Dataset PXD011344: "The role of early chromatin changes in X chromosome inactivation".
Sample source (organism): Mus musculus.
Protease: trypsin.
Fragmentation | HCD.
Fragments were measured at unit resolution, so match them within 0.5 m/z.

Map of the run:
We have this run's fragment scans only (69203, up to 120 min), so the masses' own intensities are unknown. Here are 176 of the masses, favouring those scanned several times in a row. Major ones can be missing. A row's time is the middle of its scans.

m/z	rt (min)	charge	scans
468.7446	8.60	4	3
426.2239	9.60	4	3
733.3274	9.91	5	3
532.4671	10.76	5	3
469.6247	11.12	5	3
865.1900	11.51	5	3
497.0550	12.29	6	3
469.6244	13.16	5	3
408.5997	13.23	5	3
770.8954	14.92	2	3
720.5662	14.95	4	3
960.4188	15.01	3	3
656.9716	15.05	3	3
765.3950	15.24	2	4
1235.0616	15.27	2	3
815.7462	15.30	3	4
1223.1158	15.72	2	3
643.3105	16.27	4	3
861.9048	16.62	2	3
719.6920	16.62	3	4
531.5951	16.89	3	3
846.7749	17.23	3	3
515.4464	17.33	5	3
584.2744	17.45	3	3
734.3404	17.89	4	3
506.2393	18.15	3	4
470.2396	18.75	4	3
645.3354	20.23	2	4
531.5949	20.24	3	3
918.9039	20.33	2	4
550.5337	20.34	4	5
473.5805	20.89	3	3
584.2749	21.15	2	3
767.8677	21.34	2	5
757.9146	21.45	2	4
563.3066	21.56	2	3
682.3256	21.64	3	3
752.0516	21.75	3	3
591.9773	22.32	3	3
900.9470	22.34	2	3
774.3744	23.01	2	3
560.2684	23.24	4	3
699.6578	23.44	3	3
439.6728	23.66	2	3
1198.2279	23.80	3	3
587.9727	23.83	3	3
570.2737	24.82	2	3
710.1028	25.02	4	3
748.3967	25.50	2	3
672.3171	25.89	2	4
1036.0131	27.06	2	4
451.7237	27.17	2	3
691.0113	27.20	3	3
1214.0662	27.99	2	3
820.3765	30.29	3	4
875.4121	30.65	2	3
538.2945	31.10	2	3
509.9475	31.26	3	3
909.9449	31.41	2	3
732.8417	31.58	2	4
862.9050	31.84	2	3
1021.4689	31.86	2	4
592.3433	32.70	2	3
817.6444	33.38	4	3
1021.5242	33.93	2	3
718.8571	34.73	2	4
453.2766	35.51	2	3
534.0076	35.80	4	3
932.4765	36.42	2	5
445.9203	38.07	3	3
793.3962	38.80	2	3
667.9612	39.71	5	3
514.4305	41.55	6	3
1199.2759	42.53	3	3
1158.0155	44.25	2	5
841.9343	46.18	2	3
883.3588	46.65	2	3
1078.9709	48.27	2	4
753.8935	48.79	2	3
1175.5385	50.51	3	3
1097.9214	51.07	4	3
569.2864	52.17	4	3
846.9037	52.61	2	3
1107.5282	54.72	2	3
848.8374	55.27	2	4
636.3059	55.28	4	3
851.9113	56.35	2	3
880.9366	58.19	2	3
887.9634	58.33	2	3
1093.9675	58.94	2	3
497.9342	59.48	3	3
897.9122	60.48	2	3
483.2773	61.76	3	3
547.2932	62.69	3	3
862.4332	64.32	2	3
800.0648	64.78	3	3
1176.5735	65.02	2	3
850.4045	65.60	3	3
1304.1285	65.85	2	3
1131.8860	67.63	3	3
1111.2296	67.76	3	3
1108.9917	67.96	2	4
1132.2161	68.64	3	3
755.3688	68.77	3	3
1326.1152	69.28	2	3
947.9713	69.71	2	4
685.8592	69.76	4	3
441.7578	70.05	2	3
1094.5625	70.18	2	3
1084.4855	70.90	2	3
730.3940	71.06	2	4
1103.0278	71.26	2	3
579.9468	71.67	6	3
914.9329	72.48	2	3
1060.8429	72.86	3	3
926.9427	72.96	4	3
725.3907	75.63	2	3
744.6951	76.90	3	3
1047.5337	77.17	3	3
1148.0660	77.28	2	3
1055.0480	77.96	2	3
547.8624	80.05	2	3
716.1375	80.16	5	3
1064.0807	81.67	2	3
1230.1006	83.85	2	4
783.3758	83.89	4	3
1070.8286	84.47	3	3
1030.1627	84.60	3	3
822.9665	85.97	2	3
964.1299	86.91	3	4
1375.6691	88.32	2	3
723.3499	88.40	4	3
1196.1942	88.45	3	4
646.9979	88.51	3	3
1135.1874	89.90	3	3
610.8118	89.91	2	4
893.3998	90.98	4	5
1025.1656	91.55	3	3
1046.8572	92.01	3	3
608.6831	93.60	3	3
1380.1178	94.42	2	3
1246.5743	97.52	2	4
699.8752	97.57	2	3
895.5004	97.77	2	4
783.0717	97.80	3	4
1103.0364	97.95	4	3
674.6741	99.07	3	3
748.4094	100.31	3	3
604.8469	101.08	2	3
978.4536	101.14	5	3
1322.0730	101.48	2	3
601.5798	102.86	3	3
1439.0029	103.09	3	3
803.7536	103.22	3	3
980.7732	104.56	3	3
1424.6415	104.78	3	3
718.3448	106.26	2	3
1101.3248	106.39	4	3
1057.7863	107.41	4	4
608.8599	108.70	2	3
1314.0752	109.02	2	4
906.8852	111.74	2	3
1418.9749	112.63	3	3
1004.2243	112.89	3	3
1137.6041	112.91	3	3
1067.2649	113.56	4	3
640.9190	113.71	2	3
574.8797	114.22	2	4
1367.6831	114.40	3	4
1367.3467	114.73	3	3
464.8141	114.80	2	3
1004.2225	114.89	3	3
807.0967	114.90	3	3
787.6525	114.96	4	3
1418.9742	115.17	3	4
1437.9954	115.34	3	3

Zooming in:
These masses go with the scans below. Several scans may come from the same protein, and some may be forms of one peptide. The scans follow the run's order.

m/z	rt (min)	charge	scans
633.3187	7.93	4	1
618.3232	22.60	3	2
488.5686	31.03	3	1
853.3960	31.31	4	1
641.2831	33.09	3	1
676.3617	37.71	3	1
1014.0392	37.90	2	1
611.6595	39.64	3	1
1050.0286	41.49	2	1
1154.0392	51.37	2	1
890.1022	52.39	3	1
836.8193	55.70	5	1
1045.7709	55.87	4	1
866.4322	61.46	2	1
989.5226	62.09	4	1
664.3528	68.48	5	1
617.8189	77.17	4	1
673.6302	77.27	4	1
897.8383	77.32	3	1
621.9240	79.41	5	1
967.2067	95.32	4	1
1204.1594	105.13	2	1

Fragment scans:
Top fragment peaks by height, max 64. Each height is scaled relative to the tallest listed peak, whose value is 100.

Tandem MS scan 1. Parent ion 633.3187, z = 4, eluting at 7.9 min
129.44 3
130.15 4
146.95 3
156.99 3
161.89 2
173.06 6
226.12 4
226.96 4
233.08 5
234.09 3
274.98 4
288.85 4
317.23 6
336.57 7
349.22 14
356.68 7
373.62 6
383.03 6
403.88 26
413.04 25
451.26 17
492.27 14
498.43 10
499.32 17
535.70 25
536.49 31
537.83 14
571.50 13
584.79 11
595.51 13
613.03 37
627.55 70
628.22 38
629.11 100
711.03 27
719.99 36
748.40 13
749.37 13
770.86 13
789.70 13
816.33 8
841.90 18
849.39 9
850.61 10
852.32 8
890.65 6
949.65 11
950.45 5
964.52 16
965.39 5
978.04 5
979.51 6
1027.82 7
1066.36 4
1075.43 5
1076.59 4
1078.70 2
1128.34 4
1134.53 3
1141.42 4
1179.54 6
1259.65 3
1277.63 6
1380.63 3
Interpreted peaks: y1-NH3 130.15; y1 146.95; y5 2+ 288.85; y6 2+ 317.23; y3 349.22; b12 3+ 451.26; b9 2+ 535.70; b10 2+ 584.79; b11 2+ 628.22; precursor-H2O 4+ 629.11; b13-H2O 2+ 711.03; b13 2+ 719.99; y7 748.40; b15 2+ 841.90; y8 849.39; b7-NH3 852.32; b17 2+ 949.65; y9 964.52; y9 M+1 965.39; b18 2+ 978.04; b19 2+ 1027.82; y11 1179.54; y12-NH3 1259.65
Rank 1: RDALREQSNPSPSQDTDGVKTTK
Probability: 99%
Protein: Signal-induced proliferation-associated 1-like protein 3 (Sipa1l3, G3X9J0)

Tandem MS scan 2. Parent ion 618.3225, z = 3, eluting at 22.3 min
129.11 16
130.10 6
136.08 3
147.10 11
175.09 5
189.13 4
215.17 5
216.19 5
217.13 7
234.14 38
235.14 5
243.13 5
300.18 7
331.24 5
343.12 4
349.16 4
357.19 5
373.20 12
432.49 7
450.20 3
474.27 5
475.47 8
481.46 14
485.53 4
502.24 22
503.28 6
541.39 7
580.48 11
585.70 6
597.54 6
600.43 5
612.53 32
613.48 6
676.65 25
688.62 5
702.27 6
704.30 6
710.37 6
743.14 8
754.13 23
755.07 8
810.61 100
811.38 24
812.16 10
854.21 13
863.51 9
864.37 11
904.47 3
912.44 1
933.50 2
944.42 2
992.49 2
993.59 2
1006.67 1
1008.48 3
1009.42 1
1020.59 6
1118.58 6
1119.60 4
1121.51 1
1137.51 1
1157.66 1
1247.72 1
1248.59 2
Interpreted peaks: a1 or y1-H2O 129.11; y1 147.10; y3 2+ 175.09; y2-H2O 216.19; y2-NH3 217.13; y2 234.14; b5 2+ 300.18; y3-H2O 331.24; y3 349.16; b3 373.20; y4 450.20; a4 474.27; b8 2+ 475.47; b4 502.24; b4 M+1 503.28; b10 2+ 580.48; precursor-H2O 3+ 612.53; y12 2+ 676.65; b14 2+ 810.61; b15 2+ 854.21; y8 904.47; y10 1157.66
Rank 1: RTDEPPPRPLPFTDSK
Probability: 99%
Protein: Signal-induced proliferation-associated 1-like protein 3 (Sipa1l3, G3X9J0)

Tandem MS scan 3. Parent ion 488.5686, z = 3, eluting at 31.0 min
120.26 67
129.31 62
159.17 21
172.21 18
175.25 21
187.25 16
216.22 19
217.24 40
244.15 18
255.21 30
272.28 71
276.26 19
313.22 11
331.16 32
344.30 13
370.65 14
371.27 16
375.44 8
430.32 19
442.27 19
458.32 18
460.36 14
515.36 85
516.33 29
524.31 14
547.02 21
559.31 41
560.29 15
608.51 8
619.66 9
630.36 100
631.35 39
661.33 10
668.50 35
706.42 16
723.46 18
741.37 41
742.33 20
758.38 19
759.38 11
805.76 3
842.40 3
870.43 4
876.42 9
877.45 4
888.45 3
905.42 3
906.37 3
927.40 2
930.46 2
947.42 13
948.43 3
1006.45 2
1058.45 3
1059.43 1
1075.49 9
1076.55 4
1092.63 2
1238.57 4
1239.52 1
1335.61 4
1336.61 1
Interpreted peaks: F immonium 120.26; W immonium 159.17; y1 175.25; b2 216.22; y2-NH3 255.21; y2 272.28; b3-H2O 313.22; b3 331.16; b4 430.32; y3 458.32; y4 515.36; y4 M+1 516.33; b5 559.31; b5 M+1 560.29; y5 630.36; y5 M+1 631.35; b6 706.42; y6-NH3 741.37; y6-NH3 M+1 742.33; y6 758.38; y6 M+1 759.38; y7-NH3 888.45; y7 905.42; b9 1006.45
Rank 1: SKDVEFQDGWPR
Probability: 99%
Protein: Signal-induced proliferation-associated 1-like protein 3 (Sipa1l3, G3X9J0)

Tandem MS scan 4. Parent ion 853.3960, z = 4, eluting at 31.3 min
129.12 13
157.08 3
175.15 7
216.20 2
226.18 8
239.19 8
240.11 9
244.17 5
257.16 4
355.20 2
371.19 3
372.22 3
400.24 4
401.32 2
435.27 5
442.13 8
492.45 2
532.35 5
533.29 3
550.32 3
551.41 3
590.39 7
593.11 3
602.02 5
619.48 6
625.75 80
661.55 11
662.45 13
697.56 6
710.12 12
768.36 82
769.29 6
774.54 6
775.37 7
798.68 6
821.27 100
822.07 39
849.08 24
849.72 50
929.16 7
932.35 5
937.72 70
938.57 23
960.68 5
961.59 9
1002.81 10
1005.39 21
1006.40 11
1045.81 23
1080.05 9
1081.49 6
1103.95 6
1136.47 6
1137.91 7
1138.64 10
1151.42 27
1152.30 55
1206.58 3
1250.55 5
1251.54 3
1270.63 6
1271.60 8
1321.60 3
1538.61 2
Interpreted peaks: a1 129.12; y1-H2O 157.08; y1 175.15; b4-H2O 2+ 240.11; b3 400.24; y3 435.27; y4 532.35; y11 2+ 602.02; b10 2+ or y17 3+ 625.75; b11 2+ 661.55; y18-H2O 3+ 662.45; y19 3+ 697.56; y13 2+ 710.12; y14 2+ 774.54; precursor-H2O 4+ 849.08; b16 2+ 932.35; y17 2+ 937.72; b8 1005.39; b8 M+1 1006.40; y19 2+ 1045.81; b9 1136.47; y21 2+ 1137.91; b10 1250.55; b10 M+1 1251.54; b11 1321.60
Rank 1: RGWPETYDMNASEPKTESETTTPGGRPPYR
Probability: 99%
Protein: Signal-induced proliferation-associated 1-like protein 3 (Sipa1l3, G3X9J0)

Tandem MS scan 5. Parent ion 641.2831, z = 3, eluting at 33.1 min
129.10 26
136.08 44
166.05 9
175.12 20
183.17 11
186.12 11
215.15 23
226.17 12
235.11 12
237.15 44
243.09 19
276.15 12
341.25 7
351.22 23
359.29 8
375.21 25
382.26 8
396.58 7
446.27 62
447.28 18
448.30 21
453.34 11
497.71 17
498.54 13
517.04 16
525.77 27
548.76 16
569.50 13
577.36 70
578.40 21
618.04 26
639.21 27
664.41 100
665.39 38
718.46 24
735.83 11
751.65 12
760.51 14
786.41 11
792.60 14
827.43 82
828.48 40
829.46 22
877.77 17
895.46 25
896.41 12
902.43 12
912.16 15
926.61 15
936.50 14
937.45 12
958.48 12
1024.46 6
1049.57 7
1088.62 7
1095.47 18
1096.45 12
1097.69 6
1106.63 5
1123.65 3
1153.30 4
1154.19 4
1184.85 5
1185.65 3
Interpreted peaks: Y immonium 136.08; y1 175.12; b2 237.15; y2 276.15; b3 351.22; y3 375.21; y4 446.27; y4 M+1 447.28; b4 or b8 2+ 448.30; b9 2+ 497.71; y14 2+ 786.41; b8 895.46; b8 M+1 896.41; y16 2+ 912.16; y10-H2O 1123.65
Rank 1: VHNPCTENVCYS[-18.0106]M[+15.9949]AVTR
Probability: 65%
Also possible: VHNPCTE[-18.0106]NVCYSM[+15.9949]AVTR (confidence 10%); VHNPCT[-18.0106]ENVCYSM[+15.9949]AVTR (confidence 5%); another sequence or form (confidence 20%)
Localization is not certain.
Protein: Signal-induced proliferation-associated 1-like protein 3 (Sipa1l3, G3X9J0), if the peptide is right

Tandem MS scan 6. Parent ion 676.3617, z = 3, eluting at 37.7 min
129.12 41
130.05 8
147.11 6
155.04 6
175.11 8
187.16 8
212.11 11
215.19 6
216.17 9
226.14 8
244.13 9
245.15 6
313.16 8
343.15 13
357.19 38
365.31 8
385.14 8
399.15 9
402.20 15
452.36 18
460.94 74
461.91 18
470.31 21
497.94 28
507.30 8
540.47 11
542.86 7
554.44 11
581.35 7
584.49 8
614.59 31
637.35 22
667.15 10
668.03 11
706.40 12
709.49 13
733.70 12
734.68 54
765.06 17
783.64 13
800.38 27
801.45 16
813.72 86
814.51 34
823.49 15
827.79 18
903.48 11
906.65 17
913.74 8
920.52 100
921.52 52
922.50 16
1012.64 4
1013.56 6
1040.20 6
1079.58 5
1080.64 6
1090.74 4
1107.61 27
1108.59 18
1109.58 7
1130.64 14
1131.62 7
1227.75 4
Interpreted peaks: y1-H2O 129.12; y1 147.11; b2 216.17; b3-H2O 313.16; b4-NH3 385.14; b4 402.20; y8 2+ 460.94; b10 2+ 497.94; y15 3+ 542.86; b11 2+ 554.44; y11 2+ 614.59; y6 709.49; y14 2+ 765.06; b8 800.38; b8 M+1 801.45; y15 2+ 813.72; y7 823.49; y8-NH3 903.48; y17 2+ 906.65; y8 920.52; y8 M+1 921.52; b11 1107.61; b11 M+1 1108.59; y10 1130.64; y10 M+1 1131.62; y11 1227.75
Rank 1: SKDAPPFGPPIPNGTTFRK
Probability: 99%
Protein: Signal-induced proliferation-associated 1-like protein 3 (Sipa1l3, G3X9J0)

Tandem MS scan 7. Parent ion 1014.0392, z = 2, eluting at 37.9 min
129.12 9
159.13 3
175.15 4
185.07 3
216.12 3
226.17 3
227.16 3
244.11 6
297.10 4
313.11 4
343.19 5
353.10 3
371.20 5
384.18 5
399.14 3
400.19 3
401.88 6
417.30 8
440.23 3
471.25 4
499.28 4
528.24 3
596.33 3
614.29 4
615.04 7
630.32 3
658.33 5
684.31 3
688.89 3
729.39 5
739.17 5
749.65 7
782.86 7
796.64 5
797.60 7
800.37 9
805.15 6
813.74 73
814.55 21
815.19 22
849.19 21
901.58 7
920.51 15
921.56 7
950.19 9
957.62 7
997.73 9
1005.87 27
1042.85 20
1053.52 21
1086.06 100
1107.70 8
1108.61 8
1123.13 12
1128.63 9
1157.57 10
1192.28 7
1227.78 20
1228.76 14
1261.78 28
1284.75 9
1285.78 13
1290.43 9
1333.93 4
Same neutral mass as scan 6, in a different charge state and at about the same time. Shared peaks include scan 6's b2, b8, b11, y8, y11 and y15 2+.
Interpreted peaks: y1-H2O 129.12; b2 216.12; b3-H2O 313.11; b4-H2O 384.18; a5 471.25; b5 499.28; b6 596.33; b8 800.37; y15 2+ 813.74; y16 2+ 849.19; y8 920.51; y8 M+1 921.56; precursor-NH3 2+ 1005.87; b11 1107.70; y11 1227.78; y11 M+1 1228.76; y12 1284.75
Rank 1: SKDAPPFGPPIPNGTTFRK
Probability: 99%
Protein: Signal-induced proliferation-associated 1-like protein 3 (Sipa1l3, G3X9J0)

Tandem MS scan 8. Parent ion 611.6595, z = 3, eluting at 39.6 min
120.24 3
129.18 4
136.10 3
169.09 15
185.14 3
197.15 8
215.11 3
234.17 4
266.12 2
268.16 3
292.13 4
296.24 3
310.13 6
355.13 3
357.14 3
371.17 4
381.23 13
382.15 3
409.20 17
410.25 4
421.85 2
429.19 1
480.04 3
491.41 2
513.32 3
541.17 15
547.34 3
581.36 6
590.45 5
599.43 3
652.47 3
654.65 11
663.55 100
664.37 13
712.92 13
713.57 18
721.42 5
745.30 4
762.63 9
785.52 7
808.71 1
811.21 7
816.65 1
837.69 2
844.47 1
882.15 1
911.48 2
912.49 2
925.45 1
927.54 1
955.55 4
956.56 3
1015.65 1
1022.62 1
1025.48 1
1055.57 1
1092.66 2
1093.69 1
Interpreted peaks: y1-H2O 129.18; a2 185.14; y2 234.17; b3-H2O 292.13; b3 310.13; y3 371.17; a4 381.23; b4 409.20; b4 M+1 410.25; y9 2+ or y14 3+ 541.17; y5 581.36; y11-H2O 2+ or y11-NH3 2+ 654.65; y11 2+ 663.55; y12 2+ 712.92; y13 2+ 762.63; y14 2+ 811.21; y8 925.45
Rank 1: [-17.0265]-QTPVVPFRESQPLHSK
Probability: 99%
Protein: Signal-induced proliferation-associated 1-like protein 3 (Sipa1l3, G3X9J0)

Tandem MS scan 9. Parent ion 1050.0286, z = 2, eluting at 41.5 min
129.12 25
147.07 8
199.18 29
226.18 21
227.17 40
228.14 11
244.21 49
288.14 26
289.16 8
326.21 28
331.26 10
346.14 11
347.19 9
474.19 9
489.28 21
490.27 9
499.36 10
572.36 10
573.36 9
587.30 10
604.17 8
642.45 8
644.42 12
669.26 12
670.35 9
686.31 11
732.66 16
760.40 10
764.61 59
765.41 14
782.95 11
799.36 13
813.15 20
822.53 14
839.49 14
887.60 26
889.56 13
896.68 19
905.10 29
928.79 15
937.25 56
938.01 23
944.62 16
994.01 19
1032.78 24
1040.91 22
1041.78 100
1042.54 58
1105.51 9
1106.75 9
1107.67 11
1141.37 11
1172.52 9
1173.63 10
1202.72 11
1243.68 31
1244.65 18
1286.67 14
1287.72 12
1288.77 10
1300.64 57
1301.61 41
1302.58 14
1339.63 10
Interpreted peaks: y1-H2O 129.12; y1 147.07; a2 199.18; y2-H2O 226.18; b2 227.17; y2 244.21; b3 326.21; y3 331.26; y5 489.28; y5 M+1 490.27; b5 572.36; y6-NH3 587.30; y6 604.17; b6-NH3 669.26; b6 686.31; y7 760.40; y14 2+ 764.61; b7 799.36; b8-NH3 839.49; y16 2+ 887.60; y8 889.56; y17 2+ 937.25; precursor-H2O 2+ 1040.91; y11 1243.68; y11 M+1 1244.65; y12 1300.64; y12 M+1 1301.61; b12 1339.63
Rank 1: LIVMDNLGPEQERDTGSPK
Probability: 99%
Protein: a variant or close relative of Signal-induced proliferation-associated 1-like protein 3 (Sipa1l3, G3X9J0)

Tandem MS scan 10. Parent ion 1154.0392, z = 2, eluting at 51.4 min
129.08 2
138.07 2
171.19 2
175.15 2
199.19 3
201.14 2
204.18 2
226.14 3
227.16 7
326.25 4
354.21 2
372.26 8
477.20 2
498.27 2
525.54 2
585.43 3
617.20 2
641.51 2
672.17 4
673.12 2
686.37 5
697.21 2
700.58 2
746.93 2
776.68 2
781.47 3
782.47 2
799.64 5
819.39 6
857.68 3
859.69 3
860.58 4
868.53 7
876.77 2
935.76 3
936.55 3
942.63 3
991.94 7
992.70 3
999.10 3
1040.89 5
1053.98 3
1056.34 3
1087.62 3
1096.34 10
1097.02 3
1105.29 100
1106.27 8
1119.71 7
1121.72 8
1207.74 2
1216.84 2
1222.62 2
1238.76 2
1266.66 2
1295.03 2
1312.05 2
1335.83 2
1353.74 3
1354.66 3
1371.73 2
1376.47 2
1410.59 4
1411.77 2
Interpreted peaks: y1-H2O 129.08; a2 199.19; b2 227.16; b3 326.25; y3-H2O 354.21; y3 372.26; y5-H3PO4 498.27; b6 686.37; y6 697.21; b7-H2O 781.47; y15-H3PO4 2+ 819.39; y15 2+ 868.53; y17-H3PO4 2+ 942.63; y18 2+ 1040.89; precursor-H3PO4 2+ 1105.29; y12-H3PO4 1353.74; y11 1354.66; y13-H3PO4 1410.59; y13-H3PO4 M+1 1411.77
Rank 1: LIVMDNLGPEQERDTGS[+79.9663]PQK
Probability: 90%
Protein: a variant or close relative of Signal-induced proliferation-associated 1-like protein 3 (Sipa1l3, G3X9J0)

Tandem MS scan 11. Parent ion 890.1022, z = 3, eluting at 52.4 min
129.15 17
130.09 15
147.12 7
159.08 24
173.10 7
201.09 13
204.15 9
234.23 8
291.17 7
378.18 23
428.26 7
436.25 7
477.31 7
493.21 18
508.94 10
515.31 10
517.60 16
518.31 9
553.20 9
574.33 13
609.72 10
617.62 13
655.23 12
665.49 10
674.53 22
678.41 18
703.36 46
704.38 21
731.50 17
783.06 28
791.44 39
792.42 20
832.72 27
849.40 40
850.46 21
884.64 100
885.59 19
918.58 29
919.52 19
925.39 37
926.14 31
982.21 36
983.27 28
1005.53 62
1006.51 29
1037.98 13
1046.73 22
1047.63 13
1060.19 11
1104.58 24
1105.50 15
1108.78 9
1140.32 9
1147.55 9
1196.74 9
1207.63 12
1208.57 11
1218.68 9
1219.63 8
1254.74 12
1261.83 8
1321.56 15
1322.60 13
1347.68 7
Interpreted peaks: y1-H2O 129.15; y1 147.12; y2 204.15; y3 291.17; y4 378.18; y5 493.21; b4 515.31; b9 2+ 574.33; b11 2+ 674.53; b5 678.41; y7 703.36; y7 M+1 704.38; b12 2+ 731.50; b13 2+ 783.06; b6 791.44; b6 M+1 792.42; b14 2+ 832.72; y9 918.58; y10 1005.53; y10 M+1 1006.51; y11 1104.58; y11 M+1 1105.50; b9 1147.55; y12 1207.63; y12 M+1 1208.57; b10 1218.68; b10 M+1 1219.63; b23 2+ 1261.83; y13 1321.56; y13 M+1 1322.60; b11 1347.68
Rank 1: TRQEYLKDLAENCVSNTPIDSSGK
Probability: 99%
Protein: Signal-induced proliferation-associated 1-like protein 3 (Sipa1l3, G3X9J0)

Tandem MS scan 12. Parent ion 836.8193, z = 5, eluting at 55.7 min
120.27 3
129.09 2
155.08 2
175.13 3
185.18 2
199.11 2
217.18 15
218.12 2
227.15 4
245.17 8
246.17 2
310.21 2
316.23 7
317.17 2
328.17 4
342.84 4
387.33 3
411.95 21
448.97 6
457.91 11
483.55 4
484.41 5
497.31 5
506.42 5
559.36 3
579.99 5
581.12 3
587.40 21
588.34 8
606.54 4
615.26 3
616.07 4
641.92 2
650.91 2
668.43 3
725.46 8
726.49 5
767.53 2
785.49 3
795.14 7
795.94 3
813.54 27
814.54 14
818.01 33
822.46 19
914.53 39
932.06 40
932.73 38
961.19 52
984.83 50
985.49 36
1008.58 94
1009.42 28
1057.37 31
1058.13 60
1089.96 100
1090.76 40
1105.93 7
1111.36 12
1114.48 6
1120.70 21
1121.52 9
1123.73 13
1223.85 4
Interpreted peaks: F immonium 120.27; a1 129.09; y1 175.13; b6 2+ 342.84; y8 2+ 411.95; b8 2+ 457.91; a5 559.36; b5 587.40; b5 M+1 588.34; b12 2+ 650.91; y6 668.43; y7 725.46; a7 785.49; b7 813.54; b7 M+1 814.54; y8 822.46; b8 914.53; y27 3+ 932.06; y28 3+ 961.19; y29 3+ 984.83; y30 3+ or b29 3+ 1008.58; y31 3+ 1057.37; y32 3+ 1089.96; b32 3+ 1120.70
Rank 1: RPVSFPETPFAASPAGADRVPPYRQPSGSFSTPGSATYAR
Probability: 90%
Protein: Signal-induced proliferation-associated 1-like protein 3 (Sipa1l3, G3X9J0)

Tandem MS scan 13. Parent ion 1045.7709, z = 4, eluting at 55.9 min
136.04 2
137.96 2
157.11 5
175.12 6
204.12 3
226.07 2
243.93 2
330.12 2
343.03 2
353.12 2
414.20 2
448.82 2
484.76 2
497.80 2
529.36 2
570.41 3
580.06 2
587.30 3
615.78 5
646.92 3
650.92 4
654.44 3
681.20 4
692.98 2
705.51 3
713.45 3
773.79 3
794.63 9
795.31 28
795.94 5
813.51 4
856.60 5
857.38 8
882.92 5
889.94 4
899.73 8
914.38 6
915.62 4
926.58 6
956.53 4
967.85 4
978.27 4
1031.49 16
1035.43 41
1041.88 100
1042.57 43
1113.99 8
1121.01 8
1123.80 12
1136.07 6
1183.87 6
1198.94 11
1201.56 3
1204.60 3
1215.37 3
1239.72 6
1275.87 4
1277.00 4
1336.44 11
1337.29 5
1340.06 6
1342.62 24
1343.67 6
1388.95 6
The same neutral mass as scan 12, at another charge and at about the same time. Shared peaks include scan 12's b5, b7, b8, b12 2+ and y1.
Interpreted peaks: Y immonium 136.04; y1-H2O 157.11; y1 175.12; b3 353.12; b5 587.30; b12 2+ 650.92; b7 813.51; b8 914.38; y35 3+ 1198.94
Rank 1: RPVSFPETPFAASPAGADRVPPYRQPSGSFSTPGSATYAR
Probability: 90%
Protein: Signal-induced proliferation-associated 1-like protein 3 (Sipa1l3, G3X9J0)

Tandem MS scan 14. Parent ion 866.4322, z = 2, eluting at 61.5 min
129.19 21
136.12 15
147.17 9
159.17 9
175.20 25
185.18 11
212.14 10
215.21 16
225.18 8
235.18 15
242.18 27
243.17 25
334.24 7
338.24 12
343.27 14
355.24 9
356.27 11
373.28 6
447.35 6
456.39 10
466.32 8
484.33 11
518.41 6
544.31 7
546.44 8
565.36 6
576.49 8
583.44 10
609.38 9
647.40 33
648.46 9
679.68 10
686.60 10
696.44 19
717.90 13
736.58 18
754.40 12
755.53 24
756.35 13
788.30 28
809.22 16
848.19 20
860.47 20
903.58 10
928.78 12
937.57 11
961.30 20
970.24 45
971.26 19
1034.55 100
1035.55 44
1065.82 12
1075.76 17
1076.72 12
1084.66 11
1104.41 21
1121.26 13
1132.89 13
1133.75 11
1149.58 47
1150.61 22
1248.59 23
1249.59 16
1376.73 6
Interpreted peaks: y1-H2O 129.19; y1 147.17; a2 215.21; b2-H2O 225.18; b2 243.17; b3-H2O 338.24; b3 356.27; a4 456.39; b4-H2O 466.32; b4 484.33; b5-H2O 565.36; b5 583.44; y7 609.38; y8 696.44; y16-H2O 2+ 736.58; y11 937.57; y12 1034.55; y12 M+1 1035.55; y13 1149.58; y13 M+1 1150.61; y14 1248.59; y14 M+1 1249.59; y15 1376.73
Rank 1: ELLQVDPGALSGGSCGTK
Probability: 99%
Protein: Signal-induced proliferation-associated 1-like protein 3 (Sipa1l3, G3X9J0)

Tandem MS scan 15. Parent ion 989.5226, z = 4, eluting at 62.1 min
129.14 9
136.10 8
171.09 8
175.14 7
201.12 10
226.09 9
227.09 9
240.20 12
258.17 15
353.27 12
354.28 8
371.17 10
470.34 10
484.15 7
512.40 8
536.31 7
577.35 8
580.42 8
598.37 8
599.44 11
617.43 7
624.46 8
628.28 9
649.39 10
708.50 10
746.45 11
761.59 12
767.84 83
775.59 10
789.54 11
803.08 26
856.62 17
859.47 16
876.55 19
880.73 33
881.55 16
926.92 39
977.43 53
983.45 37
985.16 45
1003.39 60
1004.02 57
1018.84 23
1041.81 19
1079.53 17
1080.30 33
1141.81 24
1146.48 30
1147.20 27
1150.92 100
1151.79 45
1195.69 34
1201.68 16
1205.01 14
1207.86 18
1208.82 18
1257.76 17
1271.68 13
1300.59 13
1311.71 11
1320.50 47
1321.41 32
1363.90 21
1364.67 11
Interpreted peaks: b2 171.09; y1 175.14; b3-H2O 240.20; b3 258.17; b4-H2O 353.27; b4 371.17; y4-NH3 484.15; a6 577.35; y5-H2O 580.42; y5 598.37; y21 3+ 767.84; y24 3+ 880.73; precursor-H2O 4+ 985.16; y28 3+ 1003.39; y29 3+ 1041.81; y21-H2O 2+ 1141.81; y32 3+ 1146.48; y21 2+ 1150.92; y33 3+ 1195.69; y23 2+ 1271.68; y24 2+ 1320.50; y25 2+ 1363.90
Rank 1: AVSLFSLNDPALSPEIPPAHSPVHSHLSLERGPQTPR as its M+1 isotope
Probability: 85%
Also possible: another sequence or form (confidence 15%)
Protein: Signal-induced proliferation-associated 1-like protein 3 (Sipa1l3, G3X9J0)

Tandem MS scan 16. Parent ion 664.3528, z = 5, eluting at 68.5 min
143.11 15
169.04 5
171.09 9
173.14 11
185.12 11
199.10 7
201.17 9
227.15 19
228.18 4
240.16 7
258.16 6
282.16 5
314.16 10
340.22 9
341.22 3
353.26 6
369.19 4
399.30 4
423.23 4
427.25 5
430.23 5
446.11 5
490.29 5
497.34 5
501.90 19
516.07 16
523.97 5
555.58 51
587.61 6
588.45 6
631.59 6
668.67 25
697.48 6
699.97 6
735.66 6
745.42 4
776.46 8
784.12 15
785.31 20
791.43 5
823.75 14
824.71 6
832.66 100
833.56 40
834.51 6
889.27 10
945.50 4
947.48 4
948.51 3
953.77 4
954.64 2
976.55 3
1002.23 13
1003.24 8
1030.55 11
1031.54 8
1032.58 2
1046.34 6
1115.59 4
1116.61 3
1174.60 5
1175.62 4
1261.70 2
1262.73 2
Interpreted peaks: a2 143.11; b2 171.09; b3-H2O 240.16; b3 258.16; b4-H2O 353.26; y3-H2O 399.30; y15 3+ 555.58; y18 3+ 668.67; y12 2+ 699.97; y14 2+ 784.12; y22-H2O 3+ 785.31; y15 2+ 832.66; y16 2+ 889.27; b9 947.48; b9 M+1 948.51; y17 2+ 953.77; y18 2+ 1002.23; b11 1115.59; b11 M+1 1116.61; y10 1174.60; y10 M+1 1175.62; y11 1261.70
Rank 1: AVSLFSLNDPALSPEIPPAHSPVHSHLSLER
Probability: 99%
Protein: Signal-induced proliferation-associated 1-like protein 3 (Sipa1l3, G3X9J0)

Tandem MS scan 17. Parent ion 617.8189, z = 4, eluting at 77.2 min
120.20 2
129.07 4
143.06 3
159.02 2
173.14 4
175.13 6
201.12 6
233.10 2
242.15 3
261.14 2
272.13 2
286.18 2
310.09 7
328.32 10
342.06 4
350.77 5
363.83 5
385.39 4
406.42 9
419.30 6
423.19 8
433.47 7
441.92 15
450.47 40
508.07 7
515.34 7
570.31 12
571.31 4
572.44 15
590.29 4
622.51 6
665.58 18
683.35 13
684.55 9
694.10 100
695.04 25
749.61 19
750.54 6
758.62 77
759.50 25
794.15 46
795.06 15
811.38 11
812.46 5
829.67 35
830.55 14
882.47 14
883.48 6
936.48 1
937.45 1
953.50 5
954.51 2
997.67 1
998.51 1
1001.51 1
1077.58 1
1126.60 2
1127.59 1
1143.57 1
Interpreted peaks: F immonium 120.20; b2 173.14; y1 175.13; b3 310.09; b7 2+ 406.42; b4 423.19; b8 2+ 441.92; y7 2+ 450.47; y4 515.34; b5 or b11 2+ 570.31; y9 2+ 572.44; y11 2+ 665.58; b6 683.35; y12 2+ 694.10; y13-H2O 2+ 749.61; y13 2+ 758.62; y14 2+ 794.15; b7 811.38; b7 M+1 812.46; y15 2+ 829.67; b8 882.47; b8 M+1 883.48; b9 953.50; b9 M+1 954.51; y9 1143.57
Rank 1: GDHIFLQAAEGSVEDIRDIVQR
Probability: 99%
Protein: Signal-induced proliferation-associated 1-like protein 3 (Sipa1l3, G3X9J0)

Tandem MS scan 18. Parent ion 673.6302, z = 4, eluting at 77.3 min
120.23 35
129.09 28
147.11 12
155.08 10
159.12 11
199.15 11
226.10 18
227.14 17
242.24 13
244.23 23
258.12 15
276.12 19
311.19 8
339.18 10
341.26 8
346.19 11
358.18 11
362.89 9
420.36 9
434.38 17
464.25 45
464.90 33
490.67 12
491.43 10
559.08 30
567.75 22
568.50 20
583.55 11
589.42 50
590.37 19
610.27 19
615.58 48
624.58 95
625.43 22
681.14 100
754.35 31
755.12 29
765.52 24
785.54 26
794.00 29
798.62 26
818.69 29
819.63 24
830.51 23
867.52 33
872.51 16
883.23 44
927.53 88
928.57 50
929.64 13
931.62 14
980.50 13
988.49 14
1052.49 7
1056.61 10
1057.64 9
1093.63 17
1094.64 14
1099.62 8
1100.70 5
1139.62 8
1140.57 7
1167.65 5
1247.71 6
Interpreted peaks: F immonium 120.23; y1-H2O 129.09; y1 147.11; y2-H2O 226.10; y2 244.23; y9 2+ 464.25; y5 589.42; y5 M+1 590.37; b11 2+ 624.58; b12 2+ 681.14; b13 2+ 754.35; b14 2+ 818.69; y8 830.51; b15 2+ 883.23; y9 927.53; y9 M+1 928.57; b16 2+ 931.62; b19 2+ 1052.49; y10 1056.61; y11-NH3 1167.65; b11 1247.71
Rank 1: KRHIGNDIVTIIFQEPGALPFTPK
Probability: 90%
Protein: Signal-induced proliferation-associated 1-like protein 3 (Sipa1l3, G3X9J0)

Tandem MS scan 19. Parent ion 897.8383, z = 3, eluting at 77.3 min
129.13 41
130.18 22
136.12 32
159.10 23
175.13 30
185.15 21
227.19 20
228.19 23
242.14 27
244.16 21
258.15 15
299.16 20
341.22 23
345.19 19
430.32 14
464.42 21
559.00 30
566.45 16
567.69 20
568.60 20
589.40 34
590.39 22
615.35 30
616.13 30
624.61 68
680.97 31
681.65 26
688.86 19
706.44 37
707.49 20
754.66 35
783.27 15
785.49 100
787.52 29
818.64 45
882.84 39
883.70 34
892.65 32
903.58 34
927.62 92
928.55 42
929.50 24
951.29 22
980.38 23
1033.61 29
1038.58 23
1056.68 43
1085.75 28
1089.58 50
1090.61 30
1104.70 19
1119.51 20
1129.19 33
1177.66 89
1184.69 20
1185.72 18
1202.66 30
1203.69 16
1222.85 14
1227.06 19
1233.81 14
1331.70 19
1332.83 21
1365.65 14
The same neutral mass as scan 18, in a different charge state and at about the same time. The peaks in common include that scan's b13 2+, b14 2+, b15 2+, y2, y5, y9, y9 2+ and y10.
Interpreted peaks: y1-H2O 129.13; y2-NH3 227.19; y2 244.16; y3 345.19; y9 2+ 464.42; y5 589.40; b11 2+ 624.61; b12 2+ 680.97; b6 706.44; b6 M+1 707.49; b13 2+ 754.66; b21 3+ 783.27; b14 2+ 818.64; b15 2+ 882.84; y9 927.62; y9 M+1 928.55; b17-H2O 2+ 951.29; b9 1033.61; y10-H2O 1038.58; y10 1056.68; y11 1184.69; y11 M+1 1185.72; y12 1331.70
Rank 1: KRHIGNDIVTIIFQEPGALPFTPK
Probability: 99%
Protein: Signal-induced proliferation-associated 1-like protein 3 (Sipa1l3, G3X9J0)

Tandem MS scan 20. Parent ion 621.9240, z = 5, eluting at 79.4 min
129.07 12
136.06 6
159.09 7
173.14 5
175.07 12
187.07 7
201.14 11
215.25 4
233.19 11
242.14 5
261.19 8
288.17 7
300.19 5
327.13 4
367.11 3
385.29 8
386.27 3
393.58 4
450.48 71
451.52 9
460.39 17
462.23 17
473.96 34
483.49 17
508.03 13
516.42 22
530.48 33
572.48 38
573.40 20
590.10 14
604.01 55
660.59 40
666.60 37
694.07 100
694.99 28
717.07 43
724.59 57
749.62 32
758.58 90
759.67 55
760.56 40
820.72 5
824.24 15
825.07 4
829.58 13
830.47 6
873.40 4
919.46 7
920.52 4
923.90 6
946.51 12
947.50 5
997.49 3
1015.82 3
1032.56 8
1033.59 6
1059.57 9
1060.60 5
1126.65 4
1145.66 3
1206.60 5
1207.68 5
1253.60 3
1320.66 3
Interpreted peaks: Y immonium 136.06; y1 175.07; a2 233.19; b2 261.19; y3-NH3 385.29; y7 2+ 450.48; b8 2+ 473.96; y8 2+ 508.03; b9 2+ 530.48; y9 2+ 572.48; y16-H2O 3+ 590.10; b10 2+ 604.01; b11 2+ 660.59; y12 2+ or b6 694.07; b12 2+ 724.59; y13-H2O 2+ 749.62; y13 2+ 758.58; y15 2+ 829.58; b8 946.51; b8 M+1 947.50; y8-NH3 997.49; b9 1059.57; b9 M+1 1060.60; y9-NH3 1126.65; b10 1206.60
Rank 1: IFYGRGDHIFLQAAEGSVEDIRDIVQR as its M+1 isotope
Probability: 98%
Protein: Signal-induced proliferation-associated 1-like protein 3 (Sipa1l3, G3X9J0)

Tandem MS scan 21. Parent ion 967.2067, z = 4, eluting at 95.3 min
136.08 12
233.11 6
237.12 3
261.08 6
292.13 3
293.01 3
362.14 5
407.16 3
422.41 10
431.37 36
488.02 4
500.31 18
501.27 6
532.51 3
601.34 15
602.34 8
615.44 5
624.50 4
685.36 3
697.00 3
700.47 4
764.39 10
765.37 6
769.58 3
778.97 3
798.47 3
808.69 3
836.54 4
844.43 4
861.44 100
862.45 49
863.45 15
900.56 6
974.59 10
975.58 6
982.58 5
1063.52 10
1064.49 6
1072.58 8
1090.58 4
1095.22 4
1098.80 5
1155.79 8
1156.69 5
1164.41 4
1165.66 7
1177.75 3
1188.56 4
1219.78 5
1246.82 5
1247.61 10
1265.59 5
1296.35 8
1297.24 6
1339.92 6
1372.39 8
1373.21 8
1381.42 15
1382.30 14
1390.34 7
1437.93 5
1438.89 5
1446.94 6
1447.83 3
Interpreted peaks: Y immonium 136.08; y7-H2O 2+ 422.41; y7 2+ 431.37; y4 500.31; y4 M+1 501.27; y5 601.34; b7 700.47; y6 764.39; y6 M+1 765.37; b14 2+ 778.97; b15 2+ 836.54; y7-NH3 844.43; y7 861.44; y7 M+1 862.45; b9 900.56; y8 974.59; y8 M+1 975.58; b17 2+ 982.58; b10 1063.52; b10 M+1 1064.49; y19 2+ 1155.79; b11 1164.41; y20 2+ 1219.78; b21 2+ 1246.82; b12-H2O 1247.61; b12 1265.59; b22 2+ 1296.35; b24-H2O 2+ 1381.42; b24 2+ 1390.34
Rank 1: TDSTGTHSLYTTYQDYEIMFHVSTLLPYTPNNR
Probability: 99%
Protein: Signal-induced proliferation-associated 1-like protein 3 (Sipa1l3, G3X9J0)

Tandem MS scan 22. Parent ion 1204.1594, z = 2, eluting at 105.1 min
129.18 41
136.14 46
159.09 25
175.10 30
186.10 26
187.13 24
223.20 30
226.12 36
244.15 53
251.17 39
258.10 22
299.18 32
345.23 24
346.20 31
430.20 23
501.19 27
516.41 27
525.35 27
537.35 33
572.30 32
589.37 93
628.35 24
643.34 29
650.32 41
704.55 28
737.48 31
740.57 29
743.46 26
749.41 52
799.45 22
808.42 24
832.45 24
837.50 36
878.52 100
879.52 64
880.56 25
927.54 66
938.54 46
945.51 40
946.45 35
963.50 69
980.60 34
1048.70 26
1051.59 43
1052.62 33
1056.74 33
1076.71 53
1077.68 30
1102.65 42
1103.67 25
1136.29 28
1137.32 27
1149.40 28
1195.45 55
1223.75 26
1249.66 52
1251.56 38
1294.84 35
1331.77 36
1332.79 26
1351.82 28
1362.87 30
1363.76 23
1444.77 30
Relative to scan 18, this peptide measures about 284.19 Da lighter. Shared peaks include that scan's y2, y5, y9 and y10. Moved by the same mass: scan 18's b11 to 963.50 (b9 here).
Interpreted peaks: y1-H2O 129.18; a2 223.20; y2-H2O 226.12; y2 244.15; b2 251.17; y3 345.23; b5 537.35; y5 589.37; b6 650.32; b7 749.41; b8-H2O 832.45; y9 927.54; b9-H2O 945.51; b9 963.50; a10 1048.70; y10 1056.74; b10 1076.71; b10 M+1 1077.68; precursor-H2O 2+ 1195.45; b11 1223.75; y12 1331.77; y12 M+1 1332.79; b12 1351.82; y13 1444.77
Rank 1: HIGNDIVTIIFQEPGALPFTPK
Probability: 99%
Protein: Signal-induced proliferation-associated 1-like protein 3 (Sipa1l3, G3X9J0)

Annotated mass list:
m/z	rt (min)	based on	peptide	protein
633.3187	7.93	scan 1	RDALREQSNPSPSQDTDGVKTTK	Sipa1l3
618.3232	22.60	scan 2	RTDEPPPRPLPFTDSK	Sipa1l3
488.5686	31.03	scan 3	SKDVEFQDGWPR	Sipa1l3
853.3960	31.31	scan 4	RGWPETYDMNASEPKTESETTTPGGRPPYR	Sipa1l3
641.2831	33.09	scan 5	VHNPCTENVCYS[-18.0106]M[+15.9949]AVTR (uncertain)	Sipa1l3, if the peptide is right
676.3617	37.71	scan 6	SKDAPPFGPPIPNGTTFRK	Sipa1l3
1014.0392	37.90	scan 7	SKDAPPFGPPIPNGTTFRK	Sipa1l3
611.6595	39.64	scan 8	[-17.0265]-QTPVVPFRESQPLHSK	Sipa1l3
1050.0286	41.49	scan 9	LIVMDNLGPEQERDTGSPK	a variant or close relative of Sipa1l3
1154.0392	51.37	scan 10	LIVMDNLGPEQERDTGS[+79.9663]PQK	a variant or close relative of Sipa1l3
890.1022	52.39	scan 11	TRQEYLKDLAENCVSNTPIDSSGK	Sipa1l3
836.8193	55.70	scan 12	RPVSFPETPFAASPAGADRVPPYRQPSGSFSTPGSATYAR	Sipa1l3
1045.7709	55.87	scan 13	RPVSFPETPFAASPAGADRVPPYRQPSGSFSTPGSATYAR	Sipa1l3
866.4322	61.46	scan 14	ELLQVDPGALSGGSCGTK	Sipa1l3
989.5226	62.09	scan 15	AVSLFSLNDPALSPEIPPAHSPVHSHLSLERGPQTPR as its M+1 isotope	Sipa1l3
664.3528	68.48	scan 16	AVSLFSLNDPALSPEIPPAHSPVHSHLSLER	Sipa1l3
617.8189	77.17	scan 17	GDHIFLQAAEGSVEDIRDIVQR	Sipa1l3
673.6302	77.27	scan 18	KRHIGNDIVTIIFQEPGALPFTPK	Sipa1l3
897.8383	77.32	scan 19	KRHIGNDIVTIIFQEPGALPFTPK	Sipa1l3
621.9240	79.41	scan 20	IFYGRGDHIFLQAAEGSVEDIRDIVQR as its M+1 isotope	Sipa1l3
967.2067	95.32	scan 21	TDSTGTHSLYTTYQDYEIMFHVSTLLPYTPNNR	Sipa1l3
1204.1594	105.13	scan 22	HIGNDIVTIIFQEPGALPFTPK	Sipa1l3

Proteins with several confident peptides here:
- Scans 1, 2, 3, 4, 6, 7, 8, 9, 10, 11, 12, 13, 14, 15, 16, 17, 18, 19, 20, 21 and 22: 18 peptides of Signal-induced proliferation-associated 1-like protein 3 (Sipa1l3, G3X9J0) or of its close relatives. Scan 5 may belong here too.